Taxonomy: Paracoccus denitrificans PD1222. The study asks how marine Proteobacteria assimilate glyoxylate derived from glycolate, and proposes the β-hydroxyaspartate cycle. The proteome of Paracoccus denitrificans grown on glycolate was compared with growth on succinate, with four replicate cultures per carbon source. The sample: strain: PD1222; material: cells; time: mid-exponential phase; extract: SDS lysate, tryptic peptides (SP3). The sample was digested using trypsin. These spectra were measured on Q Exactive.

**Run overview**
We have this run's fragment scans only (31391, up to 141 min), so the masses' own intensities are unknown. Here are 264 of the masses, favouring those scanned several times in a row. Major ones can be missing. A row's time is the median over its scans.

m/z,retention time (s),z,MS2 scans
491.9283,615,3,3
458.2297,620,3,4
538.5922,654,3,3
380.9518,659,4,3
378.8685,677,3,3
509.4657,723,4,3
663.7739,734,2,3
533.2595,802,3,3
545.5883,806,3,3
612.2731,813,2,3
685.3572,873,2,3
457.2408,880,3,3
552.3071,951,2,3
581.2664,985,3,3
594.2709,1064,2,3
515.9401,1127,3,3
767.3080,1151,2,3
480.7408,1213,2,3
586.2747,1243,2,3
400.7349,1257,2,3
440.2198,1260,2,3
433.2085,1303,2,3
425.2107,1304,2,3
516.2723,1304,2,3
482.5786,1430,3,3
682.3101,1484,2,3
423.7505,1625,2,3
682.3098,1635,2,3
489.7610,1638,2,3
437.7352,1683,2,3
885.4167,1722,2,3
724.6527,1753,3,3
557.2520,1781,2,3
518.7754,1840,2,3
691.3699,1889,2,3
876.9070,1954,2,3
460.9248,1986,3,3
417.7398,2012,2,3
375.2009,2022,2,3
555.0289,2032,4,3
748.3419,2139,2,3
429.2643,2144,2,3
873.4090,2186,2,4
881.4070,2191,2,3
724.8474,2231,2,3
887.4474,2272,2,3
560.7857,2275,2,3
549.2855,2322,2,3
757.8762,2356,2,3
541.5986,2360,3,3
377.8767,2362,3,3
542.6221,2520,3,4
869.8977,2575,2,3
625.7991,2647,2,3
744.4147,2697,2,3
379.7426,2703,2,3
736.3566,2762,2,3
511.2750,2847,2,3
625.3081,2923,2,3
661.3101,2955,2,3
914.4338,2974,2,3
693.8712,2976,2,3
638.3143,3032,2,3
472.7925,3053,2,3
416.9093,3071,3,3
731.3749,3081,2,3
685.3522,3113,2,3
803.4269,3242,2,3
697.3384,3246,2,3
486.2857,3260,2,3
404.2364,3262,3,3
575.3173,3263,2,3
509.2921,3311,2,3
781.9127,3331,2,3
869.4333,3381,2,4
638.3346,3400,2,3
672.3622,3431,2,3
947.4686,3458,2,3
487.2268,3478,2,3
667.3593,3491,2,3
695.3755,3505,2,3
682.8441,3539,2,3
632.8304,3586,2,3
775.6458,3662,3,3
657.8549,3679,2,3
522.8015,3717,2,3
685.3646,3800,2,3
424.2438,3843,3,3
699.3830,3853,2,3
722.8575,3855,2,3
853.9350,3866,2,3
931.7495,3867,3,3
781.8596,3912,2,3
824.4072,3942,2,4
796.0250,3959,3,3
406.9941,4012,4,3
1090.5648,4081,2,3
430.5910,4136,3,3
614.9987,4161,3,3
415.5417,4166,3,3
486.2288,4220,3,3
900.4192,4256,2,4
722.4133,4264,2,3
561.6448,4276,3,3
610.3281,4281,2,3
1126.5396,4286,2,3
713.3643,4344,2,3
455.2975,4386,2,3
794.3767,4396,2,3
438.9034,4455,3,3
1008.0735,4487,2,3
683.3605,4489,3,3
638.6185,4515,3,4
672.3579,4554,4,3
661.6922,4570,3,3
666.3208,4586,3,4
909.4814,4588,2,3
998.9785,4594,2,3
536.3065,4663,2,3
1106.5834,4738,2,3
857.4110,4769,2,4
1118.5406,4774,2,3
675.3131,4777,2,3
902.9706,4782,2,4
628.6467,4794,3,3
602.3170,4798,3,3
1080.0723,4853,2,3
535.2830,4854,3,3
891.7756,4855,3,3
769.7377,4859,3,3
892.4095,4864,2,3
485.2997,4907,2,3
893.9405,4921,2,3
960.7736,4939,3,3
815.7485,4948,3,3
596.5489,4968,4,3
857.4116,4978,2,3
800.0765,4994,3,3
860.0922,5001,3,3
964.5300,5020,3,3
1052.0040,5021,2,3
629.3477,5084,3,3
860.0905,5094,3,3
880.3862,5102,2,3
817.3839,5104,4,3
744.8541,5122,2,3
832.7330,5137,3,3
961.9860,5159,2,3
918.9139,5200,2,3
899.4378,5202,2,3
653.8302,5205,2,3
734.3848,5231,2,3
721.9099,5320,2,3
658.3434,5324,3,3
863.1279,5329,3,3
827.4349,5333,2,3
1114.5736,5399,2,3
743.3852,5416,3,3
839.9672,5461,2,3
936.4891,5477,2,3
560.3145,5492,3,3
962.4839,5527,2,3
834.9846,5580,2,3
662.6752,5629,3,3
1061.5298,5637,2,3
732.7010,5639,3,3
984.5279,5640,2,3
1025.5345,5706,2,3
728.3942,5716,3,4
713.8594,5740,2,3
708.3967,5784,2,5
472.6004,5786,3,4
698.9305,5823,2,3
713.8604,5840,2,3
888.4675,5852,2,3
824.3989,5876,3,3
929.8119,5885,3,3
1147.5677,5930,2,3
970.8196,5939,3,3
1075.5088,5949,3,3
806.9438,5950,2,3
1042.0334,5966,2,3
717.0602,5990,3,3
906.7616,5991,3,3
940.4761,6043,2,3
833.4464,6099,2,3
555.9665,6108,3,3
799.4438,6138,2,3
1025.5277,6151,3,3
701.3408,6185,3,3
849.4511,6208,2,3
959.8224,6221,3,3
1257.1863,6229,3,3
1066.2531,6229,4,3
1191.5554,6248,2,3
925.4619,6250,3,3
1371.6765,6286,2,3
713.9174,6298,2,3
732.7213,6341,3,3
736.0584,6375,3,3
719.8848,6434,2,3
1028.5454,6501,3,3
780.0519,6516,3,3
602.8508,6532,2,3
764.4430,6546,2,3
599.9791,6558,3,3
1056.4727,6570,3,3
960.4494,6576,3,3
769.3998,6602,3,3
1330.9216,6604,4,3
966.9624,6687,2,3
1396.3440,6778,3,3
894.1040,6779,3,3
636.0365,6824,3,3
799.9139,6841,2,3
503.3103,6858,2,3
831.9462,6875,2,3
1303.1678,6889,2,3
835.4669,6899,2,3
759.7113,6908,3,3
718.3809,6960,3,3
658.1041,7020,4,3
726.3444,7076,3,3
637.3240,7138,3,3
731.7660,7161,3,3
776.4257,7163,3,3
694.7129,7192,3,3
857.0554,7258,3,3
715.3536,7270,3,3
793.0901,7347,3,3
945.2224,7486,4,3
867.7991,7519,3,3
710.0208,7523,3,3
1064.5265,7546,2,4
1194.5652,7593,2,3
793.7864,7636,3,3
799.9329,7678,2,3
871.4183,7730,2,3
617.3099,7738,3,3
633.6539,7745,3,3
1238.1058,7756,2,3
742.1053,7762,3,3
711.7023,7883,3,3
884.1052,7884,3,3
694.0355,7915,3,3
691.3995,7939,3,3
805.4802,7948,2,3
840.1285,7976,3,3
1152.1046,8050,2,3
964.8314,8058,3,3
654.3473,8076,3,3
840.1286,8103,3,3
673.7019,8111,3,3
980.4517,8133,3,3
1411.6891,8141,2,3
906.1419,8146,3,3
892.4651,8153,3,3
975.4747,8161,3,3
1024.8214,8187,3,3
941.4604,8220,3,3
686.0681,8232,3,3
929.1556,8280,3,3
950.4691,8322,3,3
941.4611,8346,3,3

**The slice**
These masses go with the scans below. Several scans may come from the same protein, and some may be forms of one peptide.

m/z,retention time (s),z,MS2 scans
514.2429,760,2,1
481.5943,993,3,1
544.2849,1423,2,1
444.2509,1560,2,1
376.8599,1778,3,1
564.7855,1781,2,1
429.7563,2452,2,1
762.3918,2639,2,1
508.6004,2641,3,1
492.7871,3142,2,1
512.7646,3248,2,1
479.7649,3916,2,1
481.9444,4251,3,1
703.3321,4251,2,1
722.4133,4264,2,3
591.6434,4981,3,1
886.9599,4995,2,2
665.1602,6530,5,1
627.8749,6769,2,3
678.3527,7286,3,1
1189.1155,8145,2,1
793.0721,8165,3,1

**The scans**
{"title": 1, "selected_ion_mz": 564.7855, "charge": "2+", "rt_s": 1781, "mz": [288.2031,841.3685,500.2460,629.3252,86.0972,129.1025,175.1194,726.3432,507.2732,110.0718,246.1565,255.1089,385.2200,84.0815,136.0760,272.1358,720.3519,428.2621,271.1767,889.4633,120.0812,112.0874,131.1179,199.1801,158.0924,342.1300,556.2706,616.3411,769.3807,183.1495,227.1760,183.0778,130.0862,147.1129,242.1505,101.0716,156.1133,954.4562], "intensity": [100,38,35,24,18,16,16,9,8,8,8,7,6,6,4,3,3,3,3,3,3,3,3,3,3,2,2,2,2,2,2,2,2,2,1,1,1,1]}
Peptide: DRLDPEDIR
ID confidence: 99%
Next best: nothing close
Peak identities: y2 (288.2031), b7 (841.3685), b4 (500.2460), y5 (629.3252), immonium L/I (86.0972), y1 (175.1194), b6 (726.3432), y8^2 (507.2732), b2-17 (255.1089), b3 (385.2200), b2 (272.1358), y2-17 (271.1767), immonium R-17 (112.0874), y1-17 (158.0924), internal-DPE (342.1300), parent-17^2 (556.2706), b8 (954.4562)

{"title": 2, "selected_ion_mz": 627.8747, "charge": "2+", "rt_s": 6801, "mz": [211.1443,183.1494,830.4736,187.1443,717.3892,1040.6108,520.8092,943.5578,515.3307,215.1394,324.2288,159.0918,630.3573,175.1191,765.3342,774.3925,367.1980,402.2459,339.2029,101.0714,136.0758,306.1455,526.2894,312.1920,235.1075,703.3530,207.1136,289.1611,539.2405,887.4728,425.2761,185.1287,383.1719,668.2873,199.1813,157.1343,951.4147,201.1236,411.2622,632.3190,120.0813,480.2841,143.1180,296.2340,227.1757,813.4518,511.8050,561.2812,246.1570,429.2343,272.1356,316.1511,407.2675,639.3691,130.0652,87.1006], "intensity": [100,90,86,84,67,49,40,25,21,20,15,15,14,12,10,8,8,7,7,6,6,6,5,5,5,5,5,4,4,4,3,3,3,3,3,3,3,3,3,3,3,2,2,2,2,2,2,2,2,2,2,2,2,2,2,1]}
Peptide: TLPLISDILNR
ID confidence: 99%
Next best: nothing close
Peak identities: internal-LP (211.1443), internal-LP-28 (183.1494), y7 (830.4736), a2 (187.1443), y6 (717.3892), y9 (1040.6108), y9^2 (520.8092), y8 (943.5578), y4 (515.3307), b2 (215.1394), internal-LPL (324.2288), y5 (630.3573), y1 (175.1191), y3 (402.2459), internal-PLISD (526.2894), b3 (312.1920), y2 (289.1611), b4 (425.2761), internal-LI-28 (199.1813), internal-IS (201.1236), internal-PLIS (411.2622), internal-LI (227.1757), y7-17 (813.4518), y9-18^2 (511.8050), internal-LISD (429.2343), y2-17 (272.1356), internal-ISD (316.1511), b4-18 (407.2675), internal-PLISDI (639.3691)

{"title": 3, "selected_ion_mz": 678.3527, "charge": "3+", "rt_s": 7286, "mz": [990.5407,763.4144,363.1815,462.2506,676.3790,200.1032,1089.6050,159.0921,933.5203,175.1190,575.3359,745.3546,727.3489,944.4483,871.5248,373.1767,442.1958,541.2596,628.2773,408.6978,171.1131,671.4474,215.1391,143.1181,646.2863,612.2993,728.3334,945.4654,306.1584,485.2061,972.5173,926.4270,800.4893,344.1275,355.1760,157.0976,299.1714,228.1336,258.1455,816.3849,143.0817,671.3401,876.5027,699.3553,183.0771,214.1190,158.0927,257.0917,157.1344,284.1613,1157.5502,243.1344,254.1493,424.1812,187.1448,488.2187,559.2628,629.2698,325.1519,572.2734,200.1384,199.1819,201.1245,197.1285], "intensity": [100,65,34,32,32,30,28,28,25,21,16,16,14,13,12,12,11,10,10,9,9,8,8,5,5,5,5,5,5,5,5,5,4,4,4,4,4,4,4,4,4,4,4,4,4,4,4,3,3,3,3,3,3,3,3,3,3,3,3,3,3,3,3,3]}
Peptide: WSVDSAVAQVGGLSTLVGMR
ID confidence: 99%
Next best: nothing close
Peak identities: y10 (990.5407), y7 (763.4144), y3 (363.1815), y4 (462.2506), y6 (676.3790), internal-AQ (200.1032), y11 (1089.6050), immonium W (159.0921), y9 (933.5203), y1 (175.1190), y5 (575.3359), b7 (745.3546), b7-18 (727.3489), b9 (944.4483), b6-18 (628.2773), internal-AV (171.1131), internal-TL (215.1391), internal-AV-28 (143.1181), b6 (646.2863), y2 (306.1584), y10-18 (972.5173), b9-18 (926.4270), b3-18 (355.1760), internal-VG (157.0976), internal-VAQ (299.1714), internal-QV (228.1336), internal-SAV (258.1455), b8 (816.3849), y8 (876.5027), internal-VGG (214.1190), y1-17 (158.0927), b12 (1157.5502), internal-TL-28 (187.1448), b4 (488.2187), internal-QV-28 (200.1384), internal-LS (201.1245), internal-TL-18 (197.1285)

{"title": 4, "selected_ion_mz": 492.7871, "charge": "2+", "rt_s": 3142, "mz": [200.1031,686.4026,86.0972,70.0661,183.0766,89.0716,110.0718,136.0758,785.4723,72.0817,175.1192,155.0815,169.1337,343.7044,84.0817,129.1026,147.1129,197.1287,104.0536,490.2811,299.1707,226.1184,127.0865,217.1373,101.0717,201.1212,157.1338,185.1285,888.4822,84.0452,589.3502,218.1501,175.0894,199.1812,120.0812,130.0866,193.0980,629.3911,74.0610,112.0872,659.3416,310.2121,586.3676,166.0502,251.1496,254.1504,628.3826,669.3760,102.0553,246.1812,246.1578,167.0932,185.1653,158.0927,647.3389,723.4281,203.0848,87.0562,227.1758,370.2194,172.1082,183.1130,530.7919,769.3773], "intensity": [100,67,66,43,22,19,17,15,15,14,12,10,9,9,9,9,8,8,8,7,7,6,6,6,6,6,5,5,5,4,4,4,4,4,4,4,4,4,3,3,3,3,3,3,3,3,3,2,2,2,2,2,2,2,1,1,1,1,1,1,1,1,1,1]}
Peptide: AQVPVLMAR
ID confidence: 99%
Next best: nothing close
Peak identities: b2 (200.1031), y6 (686.4026), immonium L/I (86.0972), immonium P (70.0661), b2-17 (183.0766), y7 (785.4723), immonium V (72.0817), y1 (175.1192), internal-VP-28 (169.1337), y6^2 (343.7044), internal-VP (197.1287), immonium M (104.0536), y4 (490.2811), b3 (299.1707), immonium Q (101.0717), immonium Q-17 (84.0452), y5 (589.3502), internal-MA-28 (175.0894), immonium R-17 (112.0872), internal-PVL (310.2121), y6-17 (669.3760), y2 (246.1578), y1-17 (158.0927), internal-MA (203.0848), a2 (172.1082)

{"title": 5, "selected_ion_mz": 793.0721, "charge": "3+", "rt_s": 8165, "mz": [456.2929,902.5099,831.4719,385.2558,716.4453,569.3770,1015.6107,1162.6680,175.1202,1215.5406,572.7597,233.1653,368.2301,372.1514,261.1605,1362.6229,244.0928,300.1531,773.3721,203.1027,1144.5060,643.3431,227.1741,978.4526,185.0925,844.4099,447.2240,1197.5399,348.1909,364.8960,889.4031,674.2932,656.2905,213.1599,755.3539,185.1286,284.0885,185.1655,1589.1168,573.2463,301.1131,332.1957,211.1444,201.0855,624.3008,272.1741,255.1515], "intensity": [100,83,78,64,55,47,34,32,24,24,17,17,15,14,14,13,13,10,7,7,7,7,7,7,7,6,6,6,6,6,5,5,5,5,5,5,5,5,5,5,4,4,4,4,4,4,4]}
Peptide: TTEGGLDVAGNEAFLADFIAPLR
ID confidence: 99%
Next best: nothing close
Peak identities: y4 (456.2929), y8 (902.5099), y7 (831.4719), y3 (385.2558), y6 (716.4453), y5 (569.3770), y9 (1015.6107), y10 (1162.6680), y1 (175.1202), b13 (1215.5406), internal-FL-28 (233.1653), y3-17 (368.2301), internal-AGNE (372.1514), internal-FL (261.1605), b14 (1362.6229), internal-NE (244.0928), internal-LAD (300.1531), b8 (773.3721), b2 (203.1027), b12 (1144.5060), b2-18 (185.0925), b9 (844.4099), internal-FLAD (447.2240), b13-18 (1197.5399), b7 (674.2932), b7-18 (656.2905), b8-18 (755.3539), internal-LA (185.1286), internal-GNE (301.1131), internal-AFL (332.1957), internal-PL (211.1444), internal-EA (201.0855)

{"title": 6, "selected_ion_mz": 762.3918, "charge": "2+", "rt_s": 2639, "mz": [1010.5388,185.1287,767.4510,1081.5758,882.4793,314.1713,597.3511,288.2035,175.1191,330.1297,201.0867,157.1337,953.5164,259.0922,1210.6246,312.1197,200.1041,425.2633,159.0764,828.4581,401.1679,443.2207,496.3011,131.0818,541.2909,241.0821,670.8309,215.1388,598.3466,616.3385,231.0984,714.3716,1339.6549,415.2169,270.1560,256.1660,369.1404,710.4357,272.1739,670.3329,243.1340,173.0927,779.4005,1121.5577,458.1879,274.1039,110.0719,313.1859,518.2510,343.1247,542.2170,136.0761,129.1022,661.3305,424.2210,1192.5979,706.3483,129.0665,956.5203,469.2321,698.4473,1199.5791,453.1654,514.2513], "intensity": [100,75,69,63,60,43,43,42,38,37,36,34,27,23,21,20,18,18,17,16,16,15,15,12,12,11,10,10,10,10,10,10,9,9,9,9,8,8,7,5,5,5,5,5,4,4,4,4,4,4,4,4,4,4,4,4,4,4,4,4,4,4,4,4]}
Peptide: LAEEAGADGITAHLR
ID confidence: 99%
Next best: nothing close
Peak identities: y10 (1010.5388), b2 (185.1287), y7 (767.4510), y11 (1081.5758), y8 (882.4793), b3 (314.1713), y5 (597.3511), y2 (288.2035), y1 (175.1191), internal-AEE (330.1297), internal-AE (201.0867), a2 (157.1337), y9 (953.5164), internal-EE (259.0922), y12 (1210.6246), internal-AEE-18 (312.1197), internal-AGA (200.1041), y3 (425.2633), internal-AEEA (401.1679), y4 (496.3011), y11^2 (541.2909), internal-EE-18 (241.0821), internal-IT (215.1388), internal-EE-28 (231.0984), y13 (1339.6549), y6 (710.4357), y13^2 (670.3329), internal-TA (173.0927), immonium H (110.0719), y13-18^2 (661.3305), y12-18 (1192.5979), internal-AG (129.0665), b5 (514.2513)

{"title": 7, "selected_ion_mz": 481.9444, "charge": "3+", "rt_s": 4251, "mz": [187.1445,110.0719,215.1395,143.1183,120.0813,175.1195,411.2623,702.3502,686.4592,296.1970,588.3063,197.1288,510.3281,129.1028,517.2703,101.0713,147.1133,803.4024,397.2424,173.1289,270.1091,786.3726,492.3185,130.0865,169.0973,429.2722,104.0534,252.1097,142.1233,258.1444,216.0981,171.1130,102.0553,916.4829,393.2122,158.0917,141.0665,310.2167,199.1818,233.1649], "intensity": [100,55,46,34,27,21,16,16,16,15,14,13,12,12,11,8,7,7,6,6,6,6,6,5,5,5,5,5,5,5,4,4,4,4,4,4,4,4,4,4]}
Peptide: TILTVLTNANQQK
ID confidence: 99%
Next best: nothing close
Peak identities: a2 (187.1445), b2 (215.1395), b4-18 (411.2623), y6 (702.3502), y5 (588.3063), b2-18 (197.1288), b5-18 (510.3281), y1-18 (129.1028), y4 (517.2703), immonium Q (101.0713), y1 (147.1133), y7 (803.4024), y7-17 (786.3726), y1-17 (130.0865), b4 (429.2722), y2-17 (258.1444), internal-TN (216.0981), y8 (916.4829), b3-18 (310.2167)

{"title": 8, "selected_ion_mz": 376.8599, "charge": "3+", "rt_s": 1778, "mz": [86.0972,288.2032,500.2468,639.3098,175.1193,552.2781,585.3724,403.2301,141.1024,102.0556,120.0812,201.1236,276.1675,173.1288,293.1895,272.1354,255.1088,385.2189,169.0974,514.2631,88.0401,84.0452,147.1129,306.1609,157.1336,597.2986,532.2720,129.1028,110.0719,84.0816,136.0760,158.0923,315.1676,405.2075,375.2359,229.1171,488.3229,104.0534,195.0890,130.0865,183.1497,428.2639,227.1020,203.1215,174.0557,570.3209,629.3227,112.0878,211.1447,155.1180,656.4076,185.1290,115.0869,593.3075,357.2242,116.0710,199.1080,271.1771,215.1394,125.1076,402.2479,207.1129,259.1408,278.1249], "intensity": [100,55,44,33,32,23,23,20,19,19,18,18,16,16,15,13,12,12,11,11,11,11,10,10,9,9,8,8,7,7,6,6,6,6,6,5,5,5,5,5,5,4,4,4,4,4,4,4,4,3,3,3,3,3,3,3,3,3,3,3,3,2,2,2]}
The same neutral mass as scan 1, in a different charge state and at about the same time. Shared peaks include that scan's b2, b3, b4, y1, y2 and y5.
Peptide: DRLDPEDIR
ID confidence: 99%
Next best: nothing close
Peak identities: immonium L/I (86.0972), y2 (288.2032), b4 (500.2468), y1 (175.1193), y3 (403.2301), immonium E (102.0556), internal-LD-28 (201.1236), b2 (272.1354), b2-17 (255.1088), b3 (385.2189), y4-18 (514.2631), a1 (88.0401), immonium E-18 (84.0452), y5-18^2 (306.1609), b5 (597.2986), y4 (532.2720), y1-17 (158.0923), y5^2 (315.1676), internal-LD (229.1171), internal-PE (227.1020), y5 (629.3227), immonium R-17 (112.0878), a3 (357.2242), internal-PE-28 (199.1080), y2-17 (271.1771)

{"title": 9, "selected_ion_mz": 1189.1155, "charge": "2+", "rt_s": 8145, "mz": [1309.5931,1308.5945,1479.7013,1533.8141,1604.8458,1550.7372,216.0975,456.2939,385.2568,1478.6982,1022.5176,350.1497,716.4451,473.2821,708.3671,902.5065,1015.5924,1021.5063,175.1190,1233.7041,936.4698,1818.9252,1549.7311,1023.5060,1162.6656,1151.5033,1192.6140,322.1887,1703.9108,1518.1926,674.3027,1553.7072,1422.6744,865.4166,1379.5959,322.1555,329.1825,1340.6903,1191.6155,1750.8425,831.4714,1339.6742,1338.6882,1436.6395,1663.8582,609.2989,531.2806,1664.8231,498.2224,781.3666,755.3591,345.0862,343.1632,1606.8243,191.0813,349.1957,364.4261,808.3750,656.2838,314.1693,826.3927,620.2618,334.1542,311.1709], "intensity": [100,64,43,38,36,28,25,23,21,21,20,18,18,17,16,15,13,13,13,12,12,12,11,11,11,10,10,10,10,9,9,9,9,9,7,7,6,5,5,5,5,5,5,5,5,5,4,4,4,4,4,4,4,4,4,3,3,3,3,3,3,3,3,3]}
The same neutral mass as scan 5, in a different charge state and at about the same time. The peaks in common include scan 5's y1, y3, y4, y6, y7, y8, y9 and y10.
Peptide: TTEGGLDVAGNEAFLADFIAPLR
ID confidence: 90%
Next best: nothing close
Peak identities: y14 (1533.8141), y15 (1604.8458), y4 (456.2939), y3 (385.2568), y6 (716.4451), y8 (902.5065), y9 (1015.5924), y1 (175.1190), y11 (1233.7041), y17 (1818.9252), y10 (1162.6656), y16 (1703.9108), b7 (674.3027), y7 (831.4714), b8-18 (755.3591), internal-GGLD (343.1632), b7-18 (656.2838), b9-18 (826.3927)

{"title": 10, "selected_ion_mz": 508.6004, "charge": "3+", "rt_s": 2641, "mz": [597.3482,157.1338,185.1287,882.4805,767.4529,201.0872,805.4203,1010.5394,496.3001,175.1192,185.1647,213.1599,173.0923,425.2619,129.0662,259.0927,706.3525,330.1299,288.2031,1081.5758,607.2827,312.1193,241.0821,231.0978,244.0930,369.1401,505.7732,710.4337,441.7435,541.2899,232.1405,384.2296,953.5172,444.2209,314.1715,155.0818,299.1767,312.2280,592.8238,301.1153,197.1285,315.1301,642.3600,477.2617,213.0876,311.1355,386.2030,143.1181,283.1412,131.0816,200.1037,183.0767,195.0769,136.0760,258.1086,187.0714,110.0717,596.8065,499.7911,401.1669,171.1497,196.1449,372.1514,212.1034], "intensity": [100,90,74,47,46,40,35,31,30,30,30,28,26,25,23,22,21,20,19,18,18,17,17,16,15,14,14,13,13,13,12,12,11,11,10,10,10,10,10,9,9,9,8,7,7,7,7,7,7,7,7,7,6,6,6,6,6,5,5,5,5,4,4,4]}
Same neutral mass as scan 6, in a different charge state and at about the same time. Shared peaks include that scan's y5, y6, y7, y8, y9, y10, y11 and y11^2.
Peptide: LAEEAGADGITAHLR
ID confidence: 99%
Next best: nothing close
Peak identities: y5 (597.3482), a2 (157.1338), b2 (185.1287), y8 (882.4805), y7 (767.4529), internal-AE (201.0872), y10 (1010.5394), y4 (496.3001), y1 (175.1192), internal-TA (173.0923), y3 (425.2619), internal-AG (129.0662), internal-EE (259.0927), internal-AEE (330.1299), y2 (288.2031), y11 (1081.5758), internal-AEE-18 (312.1193), internal-EE-18 (241.0821), internal-EE-28 (231.0978), internal-GAD (244.0930), y10^2 (505.7732), y6 (710.4337), y8^2 (441.7435), y11^2 (541.2899), y7^2 (384.2296), y9 (953.5172), b3 (314.1715), internal-TA-18 (155.0818), y5^2 (299.1767), internal-GADG (301.1153), internal-AGAD (315.1301), y9^2 (477.2617), internal-AGA (200.1037), internal-AE-18 (183.0767), internal-EAG (258.1086), internal-AD (187.0714), immonium H (110.0717), y12-18^2 (596.8065), internal-AEEA (401.1669)
Apparently also in the isolation window: VIVVYPDGR [z=2] - b2 (213.1599), y2 (232.1405), b3 (312.2280), y4 (444.2209), y5 (607.2827), y6 (706.3525), y7 (805.4203)

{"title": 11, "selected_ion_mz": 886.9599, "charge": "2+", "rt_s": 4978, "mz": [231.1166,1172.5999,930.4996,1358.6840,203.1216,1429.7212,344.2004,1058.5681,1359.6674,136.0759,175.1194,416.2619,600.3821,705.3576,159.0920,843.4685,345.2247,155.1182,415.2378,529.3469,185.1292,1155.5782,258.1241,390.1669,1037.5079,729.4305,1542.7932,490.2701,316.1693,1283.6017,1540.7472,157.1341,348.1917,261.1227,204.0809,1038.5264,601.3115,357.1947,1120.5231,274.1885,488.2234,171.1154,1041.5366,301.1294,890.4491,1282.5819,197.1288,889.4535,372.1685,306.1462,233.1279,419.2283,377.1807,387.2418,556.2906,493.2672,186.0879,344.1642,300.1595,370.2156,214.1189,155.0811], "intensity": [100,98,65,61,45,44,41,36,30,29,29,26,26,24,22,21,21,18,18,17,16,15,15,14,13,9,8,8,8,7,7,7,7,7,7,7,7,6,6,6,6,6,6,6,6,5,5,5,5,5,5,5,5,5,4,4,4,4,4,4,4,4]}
Peptide: VMIAWNQSNEALAAVR
ID confidence: 99%
Next best: nothing close
Peak identities: b2 (231.1166), y11 (1172.5999), y9 (930.4996), y12 (1358.6840), a2 (203.1216), y13 (1429.7212), b3 (344.2004), y10 (1058.5681), y1 (175.1194), y4 (416.2619), y6 (600.3821), immonium W (159.0920), y8 (843.4685), y3 (345.2247), b4 (415.2378), y5 (529.3469), internal-IA (185.1292), y11-17 (1155.5782), internal-AW (258.1241), y7 (729.4305), y14 (1542.7932), internal-MIA (316.1693), internal-IA-28 (157.1341), b5 (601.3115), y2 (274.1885), y10-17 (1041.5366), internal-WN (301.1294), internal-AWN (372.1685), a4 (387.2418)

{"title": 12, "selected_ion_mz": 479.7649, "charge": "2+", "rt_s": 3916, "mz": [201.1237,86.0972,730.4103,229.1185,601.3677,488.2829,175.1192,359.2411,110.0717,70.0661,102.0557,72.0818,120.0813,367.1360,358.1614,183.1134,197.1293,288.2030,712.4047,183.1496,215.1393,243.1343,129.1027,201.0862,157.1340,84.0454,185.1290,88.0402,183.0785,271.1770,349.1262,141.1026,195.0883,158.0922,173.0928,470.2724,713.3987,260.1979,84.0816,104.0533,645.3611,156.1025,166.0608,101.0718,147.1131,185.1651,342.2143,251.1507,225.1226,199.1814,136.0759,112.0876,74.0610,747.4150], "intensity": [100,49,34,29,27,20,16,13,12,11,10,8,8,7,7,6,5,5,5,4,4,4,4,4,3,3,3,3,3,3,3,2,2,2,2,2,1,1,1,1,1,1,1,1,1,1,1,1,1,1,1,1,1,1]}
Peptide: DLELEALR
ID confidence: 99%
Next best: nothing close
Peak identities: a2 (201.1237), immonium L/I (86.0972), y6 (730.4103), b2 (229.1185), y5 (601.3677), y4 (488.2829), y1 (175.1192), y3 (359.2411), immonium E (102.0557), b3 (358.1614), y2 (288.2030), y6-18 (712.4047), internal-LE-28 (215.1393), internal-LE (243.1343), internal-EA (201.0862), internal-AL-28 (157.1340), immonium E-18 (84.0454), internal-AL (185.1290), a1 (88.0402), internal-EA-18 (183.0785), y2-17 (271.1770), y1-17 (158.0922), internal-EA-28 (173.0928), y4-18 (470.2724), y3-17 (342.2143), internal-LE-18 (225.1226), immonium R-17 (112.0876)

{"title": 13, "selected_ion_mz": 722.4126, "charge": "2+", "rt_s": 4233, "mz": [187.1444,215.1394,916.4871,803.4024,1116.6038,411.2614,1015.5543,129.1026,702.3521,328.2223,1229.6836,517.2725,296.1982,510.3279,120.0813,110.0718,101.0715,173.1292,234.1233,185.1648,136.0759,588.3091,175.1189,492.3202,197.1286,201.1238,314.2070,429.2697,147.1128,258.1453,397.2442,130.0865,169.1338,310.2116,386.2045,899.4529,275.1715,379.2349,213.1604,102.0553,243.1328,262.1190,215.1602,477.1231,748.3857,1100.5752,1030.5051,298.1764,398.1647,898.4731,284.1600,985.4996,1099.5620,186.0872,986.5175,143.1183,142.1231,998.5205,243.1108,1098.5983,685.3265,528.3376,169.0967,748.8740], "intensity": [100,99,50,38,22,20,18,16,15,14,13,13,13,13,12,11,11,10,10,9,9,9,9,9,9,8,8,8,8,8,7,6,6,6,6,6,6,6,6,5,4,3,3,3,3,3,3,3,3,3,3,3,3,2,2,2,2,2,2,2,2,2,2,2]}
Same neutral mass as scan 7, at another charge and at about the same time. Recurring here: scan 7's b2, b4, y1, y4, y5, y6, y7 and y8.
Peptide: TILTVLTNANQQK
ID confidence: 99%
Next best: nothing close
Peak identities: a2 (187.1444), b2 (215.1394), y8 (916.4871), y7 (803.4024), y10 (1116.6038), b4-18 (411.2614), y9 (1015.5543), y1-18 (129.1026), y6 (702.3521), b3 (328.2223), y11 (1229.6836), y4 (517.2725), internal-LTV-18 (296.1982), b5-18 (510.3279), immonium Q (101.0715), internal-TV-28 (173.1292), internal-VL-28 (185.1648), y5 (588.3091), b2-18 (197.1286), internal-TV (201.1238), internal-LTV (314.2070), b4 (429.2697), y1 (147.1128), y2-17 (258.1453), y1-17 (130.0865), b3-18 (310.2116), y3-17 (386.2045), y8-17 (899.4529), y2 (275.1715), internal-VL (213.1604), y8-18 (898.4731), y10-17 (1099.5620), internal-NA (186.0872), y9-17 (998.5205), internal-NQ (243.1108), y10-18 (1098.5983), y6-17 (685.3265), b5 (528.3376)

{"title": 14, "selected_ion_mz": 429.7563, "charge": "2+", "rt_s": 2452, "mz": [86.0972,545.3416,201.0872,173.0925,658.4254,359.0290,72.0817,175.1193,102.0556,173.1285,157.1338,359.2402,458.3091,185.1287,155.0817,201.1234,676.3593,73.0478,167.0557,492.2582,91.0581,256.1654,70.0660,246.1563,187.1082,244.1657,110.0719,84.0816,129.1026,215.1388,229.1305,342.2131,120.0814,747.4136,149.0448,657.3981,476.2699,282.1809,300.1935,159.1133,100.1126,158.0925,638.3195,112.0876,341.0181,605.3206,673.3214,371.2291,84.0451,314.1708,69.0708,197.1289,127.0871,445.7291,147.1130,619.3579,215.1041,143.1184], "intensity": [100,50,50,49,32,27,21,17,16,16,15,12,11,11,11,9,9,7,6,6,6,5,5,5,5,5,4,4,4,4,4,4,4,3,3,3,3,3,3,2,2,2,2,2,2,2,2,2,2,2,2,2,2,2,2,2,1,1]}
Peptide: AEISVLAR
ID confidence: 99%
Next best: nothing close
Peak identities: immonium L/I (86.0972), y5 (545.3416), b2 (201.0872), a2 (173.0925), y6 (658.4254), immonium V (72.0817), y1 (175.1193), immonium E (102.0556), internal-IS-28 (173.1285), internal-LA-28 (157.1338), y3 (359.2402), y4 (458.3091), internal-LA (185.1287), internal-IS (201.1234), y2 (246.1563), internal-SV (187.1082), y2-17 (229.1305), y3-17 (342.2131), internal-ISV-18 (282.1809), internal-ISV (300.1935), internal-SV-28 (159.1133), y1-17 (158.0925), immonium R-17 (112.0876), internal-SVLA (371.2291), immonium E-18 (84.0451), b3 (314.1708)

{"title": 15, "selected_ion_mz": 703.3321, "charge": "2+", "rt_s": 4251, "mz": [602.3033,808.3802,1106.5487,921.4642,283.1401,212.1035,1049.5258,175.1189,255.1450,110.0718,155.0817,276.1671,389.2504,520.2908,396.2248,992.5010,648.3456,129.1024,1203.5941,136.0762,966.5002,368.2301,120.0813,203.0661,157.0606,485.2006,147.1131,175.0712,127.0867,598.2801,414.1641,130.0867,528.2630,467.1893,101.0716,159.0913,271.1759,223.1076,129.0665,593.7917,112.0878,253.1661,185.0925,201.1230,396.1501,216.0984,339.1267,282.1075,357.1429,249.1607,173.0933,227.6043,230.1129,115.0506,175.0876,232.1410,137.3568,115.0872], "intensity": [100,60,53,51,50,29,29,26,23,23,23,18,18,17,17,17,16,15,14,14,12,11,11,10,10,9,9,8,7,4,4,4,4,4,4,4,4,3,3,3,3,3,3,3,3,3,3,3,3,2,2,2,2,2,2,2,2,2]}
Peptide: SDPGGALC[Carbamidomethyl]QMLTR
ID confidence: 99%
Next best: nothing close
Peak identities: y11^2 (602.3033), y6 (808.3802), y10 (1106.5487), y7 (921.4642), internal-PGGA (283.1401), internal-PGG (212.1035), y9 (1049.5258), y1 (175.1189), internal-PG (155.0817), y2 (276.1671), y3 (389.2504), y4 (520.2908), internal-PGGAL (396.2248), y8 (992.5010), y5 (648.3456), y11 (1203.5941), b2 (203.0661), b6 (485.2006), a2 (175.0712), internal-PG-28 (127.0867), b7 (598.2801), b5 (414.1641), b6-18 (467.1893), immonium Q (101.0716), internal-GA (129.0665), y11-17^2 (593.7917), immonium R-17 (112.0878), b5-18 (396.1501), b4-18 (339.1267), b3-18 (282.1075), b4 (357.1429), internal-GG (115.0506)

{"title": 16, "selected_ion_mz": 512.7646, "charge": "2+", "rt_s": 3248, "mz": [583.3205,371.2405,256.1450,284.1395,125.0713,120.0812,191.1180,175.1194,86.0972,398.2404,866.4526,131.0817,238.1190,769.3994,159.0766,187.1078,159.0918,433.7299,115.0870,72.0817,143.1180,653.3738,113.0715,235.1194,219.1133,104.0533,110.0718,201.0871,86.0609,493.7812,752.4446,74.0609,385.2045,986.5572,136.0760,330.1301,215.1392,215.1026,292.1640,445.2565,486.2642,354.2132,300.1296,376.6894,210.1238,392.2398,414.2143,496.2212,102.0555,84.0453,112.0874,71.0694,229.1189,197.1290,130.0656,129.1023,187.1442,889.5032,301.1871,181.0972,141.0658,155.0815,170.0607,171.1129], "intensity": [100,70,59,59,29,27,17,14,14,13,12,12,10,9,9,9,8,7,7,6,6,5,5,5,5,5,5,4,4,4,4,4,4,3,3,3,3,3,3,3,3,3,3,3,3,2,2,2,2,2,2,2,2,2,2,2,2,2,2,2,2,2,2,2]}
Peptide: GTPWPDPVR
ID confidence: 99%
Next best: nothing close
Peak identities: y5 (583.3205), y3 (371.2405), internal-PW-28 (256.1450), internal-PW (284.1395), y1 (175.1194), y7 (866.4526), a2 (131.0817), b3-18 (238.1190), y6 (769.3994), b2 (159.0766), immonium W (159.0918), y7^2 (433.7299), immonium V (72.0817), immonium T (74.0609), y6^2 (385.2045), y5^2 (292.1640), y4 (486.2642), y3-17 (354.2132), y6-17^2 (376.6894), internal-PWPD (496.2212), immonium R-17 (112.0874), internal-PV (197.1290), b2-18 (141.0658)

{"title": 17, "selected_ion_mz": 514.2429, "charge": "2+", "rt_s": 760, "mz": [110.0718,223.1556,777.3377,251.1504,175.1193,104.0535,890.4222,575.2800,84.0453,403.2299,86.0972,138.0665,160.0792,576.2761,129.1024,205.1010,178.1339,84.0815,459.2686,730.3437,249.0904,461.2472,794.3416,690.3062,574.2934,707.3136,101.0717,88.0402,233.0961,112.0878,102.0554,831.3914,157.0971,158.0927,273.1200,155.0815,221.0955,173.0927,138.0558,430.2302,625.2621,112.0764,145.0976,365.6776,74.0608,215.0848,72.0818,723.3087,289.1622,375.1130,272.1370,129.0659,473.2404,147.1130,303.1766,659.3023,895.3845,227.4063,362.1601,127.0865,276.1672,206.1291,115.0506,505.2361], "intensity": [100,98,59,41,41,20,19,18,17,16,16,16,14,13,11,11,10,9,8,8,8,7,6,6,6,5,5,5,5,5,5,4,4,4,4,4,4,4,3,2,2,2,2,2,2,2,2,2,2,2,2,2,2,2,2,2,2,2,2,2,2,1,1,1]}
Peptide: HISDGDIDR
ID confidence: 99%
Next best: nothing close
Peak identities: immonium H (110.0718), a2 (223.1556), y7 (777.3377), b2 (251.1504), y1 (175.1193), y8 (890.4222), y5 (575.2800), y3 (403.2299), immonium L/I (86.0972), y6 (690.3062), immonium D (88.0402), immonium R-17 (112.0878), y1-17 (158.0927), y2-17 (273.1200), b6 (625.2621), internal-SDGD (375.1130), y2-18 (272.1370), parent-18^2 (505.2361)

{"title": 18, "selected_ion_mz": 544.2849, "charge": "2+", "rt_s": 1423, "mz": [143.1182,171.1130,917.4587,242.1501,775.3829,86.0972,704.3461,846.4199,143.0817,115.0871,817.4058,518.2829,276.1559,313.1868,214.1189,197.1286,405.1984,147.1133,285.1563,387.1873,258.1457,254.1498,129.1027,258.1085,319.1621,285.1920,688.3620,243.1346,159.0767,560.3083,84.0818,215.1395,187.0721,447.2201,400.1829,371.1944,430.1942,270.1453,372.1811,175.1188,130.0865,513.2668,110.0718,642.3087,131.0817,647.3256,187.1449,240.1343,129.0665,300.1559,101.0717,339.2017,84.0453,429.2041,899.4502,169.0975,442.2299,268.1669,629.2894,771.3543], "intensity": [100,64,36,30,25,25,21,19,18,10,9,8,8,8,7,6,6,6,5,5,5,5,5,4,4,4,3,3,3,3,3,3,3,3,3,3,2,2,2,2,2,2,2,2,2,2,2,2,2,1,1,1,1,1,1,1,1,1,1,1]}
Peptide: AVAAAGELEEK
ID confidence: 99%
Next best: nothing close
Peak identities: a2 (143.1182), b2 (171.1130), y9 (917.4587), b3 (242.1501), y7 (775.3829), immonium L/I (86.0972), y6 (704.3461), y8 (846.4199), internal-AA (143.0817), internal-AA-28 (115.0871), y4 (518.2829), y2 (276.1559), b4 (313.1868), internal-AAA (214.1189), y3 (405.1984), y1 (147.1133), y3-18 (387.1873), y2-18 (258.1457), y1-18 (129.1027), internal-AGE (258.1085), a4 (285.1920), internal-EL (243.1346), internal-GE-28 (159.0767), immonium K-17 (84.0818), internal-EL-28 (215.1395), internal-GE (187.0721), internal-AGEL (371.1944), y1-17 (130.0865), y5 (647.3256), internal-AG (129.0665), internal-GEL (300.1559), internal-AG-28 (101.0717), immonium E-18 (84.0453), y9-18 (899.4502)

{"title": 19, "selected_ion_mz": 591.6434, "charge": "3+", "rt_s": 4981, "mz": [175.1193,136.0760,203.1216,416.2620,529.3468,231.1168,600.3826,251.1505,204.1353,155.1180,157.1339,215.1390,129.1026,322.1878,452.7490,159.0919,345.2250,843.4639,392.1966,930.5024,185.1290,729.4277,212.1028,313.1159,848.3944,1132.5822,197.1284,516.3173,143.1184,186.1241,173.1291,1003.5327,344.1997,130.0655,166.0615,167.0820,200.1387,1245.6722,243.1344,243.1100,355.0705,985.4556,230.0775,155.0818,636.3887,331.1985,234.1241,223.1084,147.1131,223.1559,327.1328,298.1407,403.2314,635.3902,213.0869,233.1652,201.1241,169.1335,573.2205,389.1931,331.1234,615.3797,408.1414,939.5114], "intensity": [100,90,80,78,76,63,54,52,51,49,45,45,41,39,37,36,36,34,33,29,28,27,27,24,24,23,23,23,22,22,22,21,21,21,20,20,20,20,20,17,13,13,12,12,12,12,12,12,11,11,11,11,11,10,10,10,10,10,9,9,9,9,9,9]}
Same neutral mass as scan 11, at another charge and at about the same time. The peaks in common include scan 11's y1, y3, y4, y5, y6, y7, y8 and y9.
Peptide: VMIAWNQSNEALAAVR
ID confidence: 99%
Next best: nothing close
Peak identities: y1 (175.1193), a2 (203.1216), y4 (416.2620), y5 (529.3468), b2 (231.1168), y6 (600.3826), immonium W (159.0919), y3 (345.2250), y8 (843.4639), y9 (930.5024), y7 (729.4277), internal-SNE-18 (313.1159), b3 (344.1997), internal-SNE (331.1234)

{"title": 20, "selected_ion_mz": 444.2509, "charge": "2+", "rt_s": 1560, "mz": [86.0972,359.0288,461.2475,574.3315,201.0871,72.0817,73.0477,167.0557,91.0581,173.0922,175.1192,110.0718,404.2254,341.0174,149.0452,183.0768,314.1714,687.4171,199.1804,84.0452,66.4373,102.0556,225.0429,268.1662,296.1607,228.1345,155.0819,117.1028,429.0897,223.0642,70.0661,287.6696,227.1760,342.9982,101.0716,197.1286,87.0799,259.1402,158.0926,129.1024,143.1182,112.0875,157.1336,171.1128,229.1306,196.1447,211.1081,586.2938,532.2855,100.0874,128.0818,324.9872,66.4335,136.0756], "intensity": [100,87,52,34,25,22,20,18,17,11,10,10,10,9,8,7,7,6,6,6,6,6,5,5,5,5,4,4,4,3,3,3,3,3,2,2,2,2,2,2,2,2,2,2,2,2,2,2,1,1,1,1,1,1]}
Peptide: EAILGGATR
ID confidence: 99%
Next best: nothing close
Peak identities: immonium L/I (86.0972), y5 (461.2475), y6 (574.3315), b2 (201.0871), a2 (173.0922), y1 (175.1192), y4 (404.2254), b2-18 (183.0768), b3 (314.1714), y7 (687.4171), internal-IL-28 (199.1804), immonium E-18 (84.0452), a1 (102.0556), b3-18 (296.1607), internal-LGG (228.1345), y6^2 (287.6696), internal-IL (227.1760), y2-17 (259.1402), y1-17 (158.0926), internal-LG-28 (143.1182), immonium R-17 (112.0875), internal-LG (171.1128)

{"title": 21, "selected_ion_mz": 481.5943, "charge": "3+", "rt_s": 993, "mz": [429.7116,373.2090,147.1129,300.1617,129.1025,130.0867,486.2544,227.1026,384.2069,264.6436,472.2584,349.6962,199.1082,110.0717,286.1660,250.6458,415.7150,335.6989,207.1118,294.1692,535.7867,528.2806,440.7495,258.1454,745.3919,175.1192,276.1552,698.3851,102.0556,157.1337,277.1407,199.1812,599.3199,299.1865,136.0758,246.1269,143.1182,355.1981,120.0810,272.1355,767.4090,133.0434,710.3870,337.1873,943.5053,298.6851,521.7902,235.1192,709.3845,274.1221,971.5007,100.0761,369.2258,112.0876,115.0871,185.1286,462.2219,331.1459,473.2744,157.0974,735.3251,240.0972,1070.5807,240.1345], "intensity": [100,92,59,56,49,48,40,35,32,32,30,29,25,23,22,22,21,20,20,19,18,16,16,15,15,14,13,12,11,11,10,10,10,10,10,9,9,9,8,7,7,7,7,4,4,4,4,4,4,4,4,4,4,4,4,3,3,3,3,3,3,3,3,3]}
Peptide: HRPHAVC[Carbamidomethyl]IVPEK
ID confidence: 99%
Next best: nothing close
Peak identities: b7^2 (429.7116), y3 (373.2090), y1 (147.1129), b5^2 (300.1617), y1-18 (129.1025), y1-17 (130.0867), b8^2 (486.2544), internal-PE (227.1026), b4^2 (264.6436), internal-VC[Carbamidomethyl]IV (472.2584), b6^2 (349.6962), internal-PE-28 (199.1082), immonium H (110.0717), b2 (294.1692), b9^2 (535.7867), b4 (528.2806), y2-18 (258.1454), y6 (745.3919), y2 (276.1552), b6 (698.3851), immonium E (102.0556), b2-17 (277.1407), b5 (599.3199), internal-C[Carbamidomethyl]I-28 (246.1269), y3-18 (355.1981), immonium C(cam) (133.0434), a8 (943.5053), internal-PH (235.1192), internal-C[Carbamidomethyl]I (274.1221), b8 (971.5007), immonium R-17 (112.0876), internal-AVC[Carbamidomethyl] (331.1459)

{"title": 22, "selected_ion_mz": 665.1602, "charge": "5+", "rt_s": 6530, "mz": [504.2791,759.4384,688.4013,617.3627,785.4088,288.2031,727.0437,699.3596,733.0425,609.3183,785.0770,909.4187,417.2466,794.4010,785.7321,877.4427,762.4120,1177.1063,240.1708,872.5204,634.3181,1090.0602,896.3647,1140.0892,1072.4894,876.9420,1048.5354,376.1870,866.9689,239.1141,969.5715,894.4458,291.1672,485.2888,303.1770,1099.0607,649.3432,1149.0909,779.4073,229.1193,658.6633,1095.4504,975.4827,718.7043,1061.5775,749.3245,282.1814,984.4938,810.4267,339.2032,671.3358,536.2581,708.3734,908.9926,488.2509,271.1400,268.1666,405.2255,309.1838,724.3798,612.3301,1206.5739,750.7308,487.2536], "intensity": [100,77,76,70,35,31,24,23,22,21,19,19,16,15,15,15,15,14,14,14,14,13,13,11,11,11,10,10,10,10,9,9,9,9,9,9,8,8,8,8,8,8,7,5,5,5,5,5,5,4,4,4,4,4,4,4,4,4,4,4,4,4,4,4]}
Peptide: GAAQAHLLGLEVHAGHGLTFDTVGPIAAISELR
ID confidence: 99%
Next best: nothing close
Peak identities: y4 (504.2791), y7 (759.4384), y6 (688.4013), y5 (617.3627), b24^3 13C (785.4088), y2 (288.2031), b21^3 (699.3596), b22^3 (733.0425), b24^3 (785.0770), y3 (417.2466), b24^2 (1177.1063), y8 (872.5204), b22-18^2 (1090.0602), b23-17^2 (1140.0892), b21^2 (1048.5354), b18^2 (866.9689), y9 (969.5715), y9^2 (485.2888), b22^2 (1099.0607), b7 (649.3432), internal-EV (229.1193), b11 (1061.5775), internal-PIA (282.1814), b17^2 (810.4267), internal-GPIA (339.2032), b6 (536.2581), internal-AAQ (271.1400), internal-GPI (268.1666), y5^2 (309.1838), y4-17 (487.2536)

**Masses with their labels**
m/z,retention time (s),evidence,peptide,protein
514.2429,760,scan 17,HISDGDIDR,pdxJ
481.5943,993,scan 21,HRPHAVC[Carbamidomethyl]IVPEK,pdxJ
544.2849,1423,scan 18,AVAAAGELEEK,UspA domain protein (A1B352)
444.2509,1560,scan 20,EAILGGATR,UspA domain protein (A1B352)
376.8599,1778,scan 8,DRLDPEDIR,UspA domain protein (A1B352)
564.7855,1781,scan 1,DRLDPEDIR,UspA domain protein (A1B352)
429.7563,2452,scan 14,AEISVLAR,UspA domain protein (A1B352)
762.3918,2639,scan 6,LAEEAGADGITAHLR,pdxJ
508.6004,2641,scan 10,LAEEAGADGITAHLR,pdxJ
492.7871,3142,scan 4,AQVPVLMAR,UspA domain protein (A1B352)
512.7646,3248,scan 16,GTPWPDPVR,pdxJ
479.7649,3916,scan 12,DLELEALR,pdxJ
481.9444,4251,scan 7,TILTVLTNANQQK,UspA domain protein (A1B352)
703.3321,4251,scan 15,SDPGGALC[Carbamidomethyl]QMLTR,UspA domain protein (A1B352)
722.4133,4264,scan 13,TILTVLTNANQQK,UspA domain protein (A1B352)
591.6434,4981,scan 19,VMIAWNQSNEALAAVR,UspA domain protein (A1B352)
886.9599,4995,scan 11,VMIAWNQSNEALAAVR,UspA domain protein (A1B352)
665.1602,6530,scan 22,GAAQAHLLGLEVHAGHGLTFDTVGPIAAISELR,pdxJ
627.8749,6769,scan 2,TLPLISDILNR,UspA domain protein (A1B352)
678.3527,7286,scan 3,WSVDSAVAQVGGLSTLVGMR,UspA domain protein (A1B352)
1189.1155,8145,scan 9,TTEGGLDVAGNEAFLADFIAPLR,pdxJ
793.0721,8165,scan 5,TTEGGLDVAGNEAFLADFIAPLR,pdxJ

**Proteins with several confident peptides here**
- Scans 1, 2, 3, 4, 7, 8, 11, 13, 14, 15, 18, 19 and 20: 10 peptides of UspA domain protein (Pden_1849, A1B352). These scans cover residues 5-17, 64-74, 77-105, 156-171, 198-210, 215-233, 255-263 and 269-277 of its 277 residues.
- Scans 5, 6, 9, 10, 12, 16, 17, 21 and 22: 7 peptides of Pyridoxine 5'-phosphate synthase (pdxJ, A1AZ42). These scans cover residues 19-27, 31-45, 50-58, 84-95, 100-122, 170-177 and 179-211 of its 244 residues.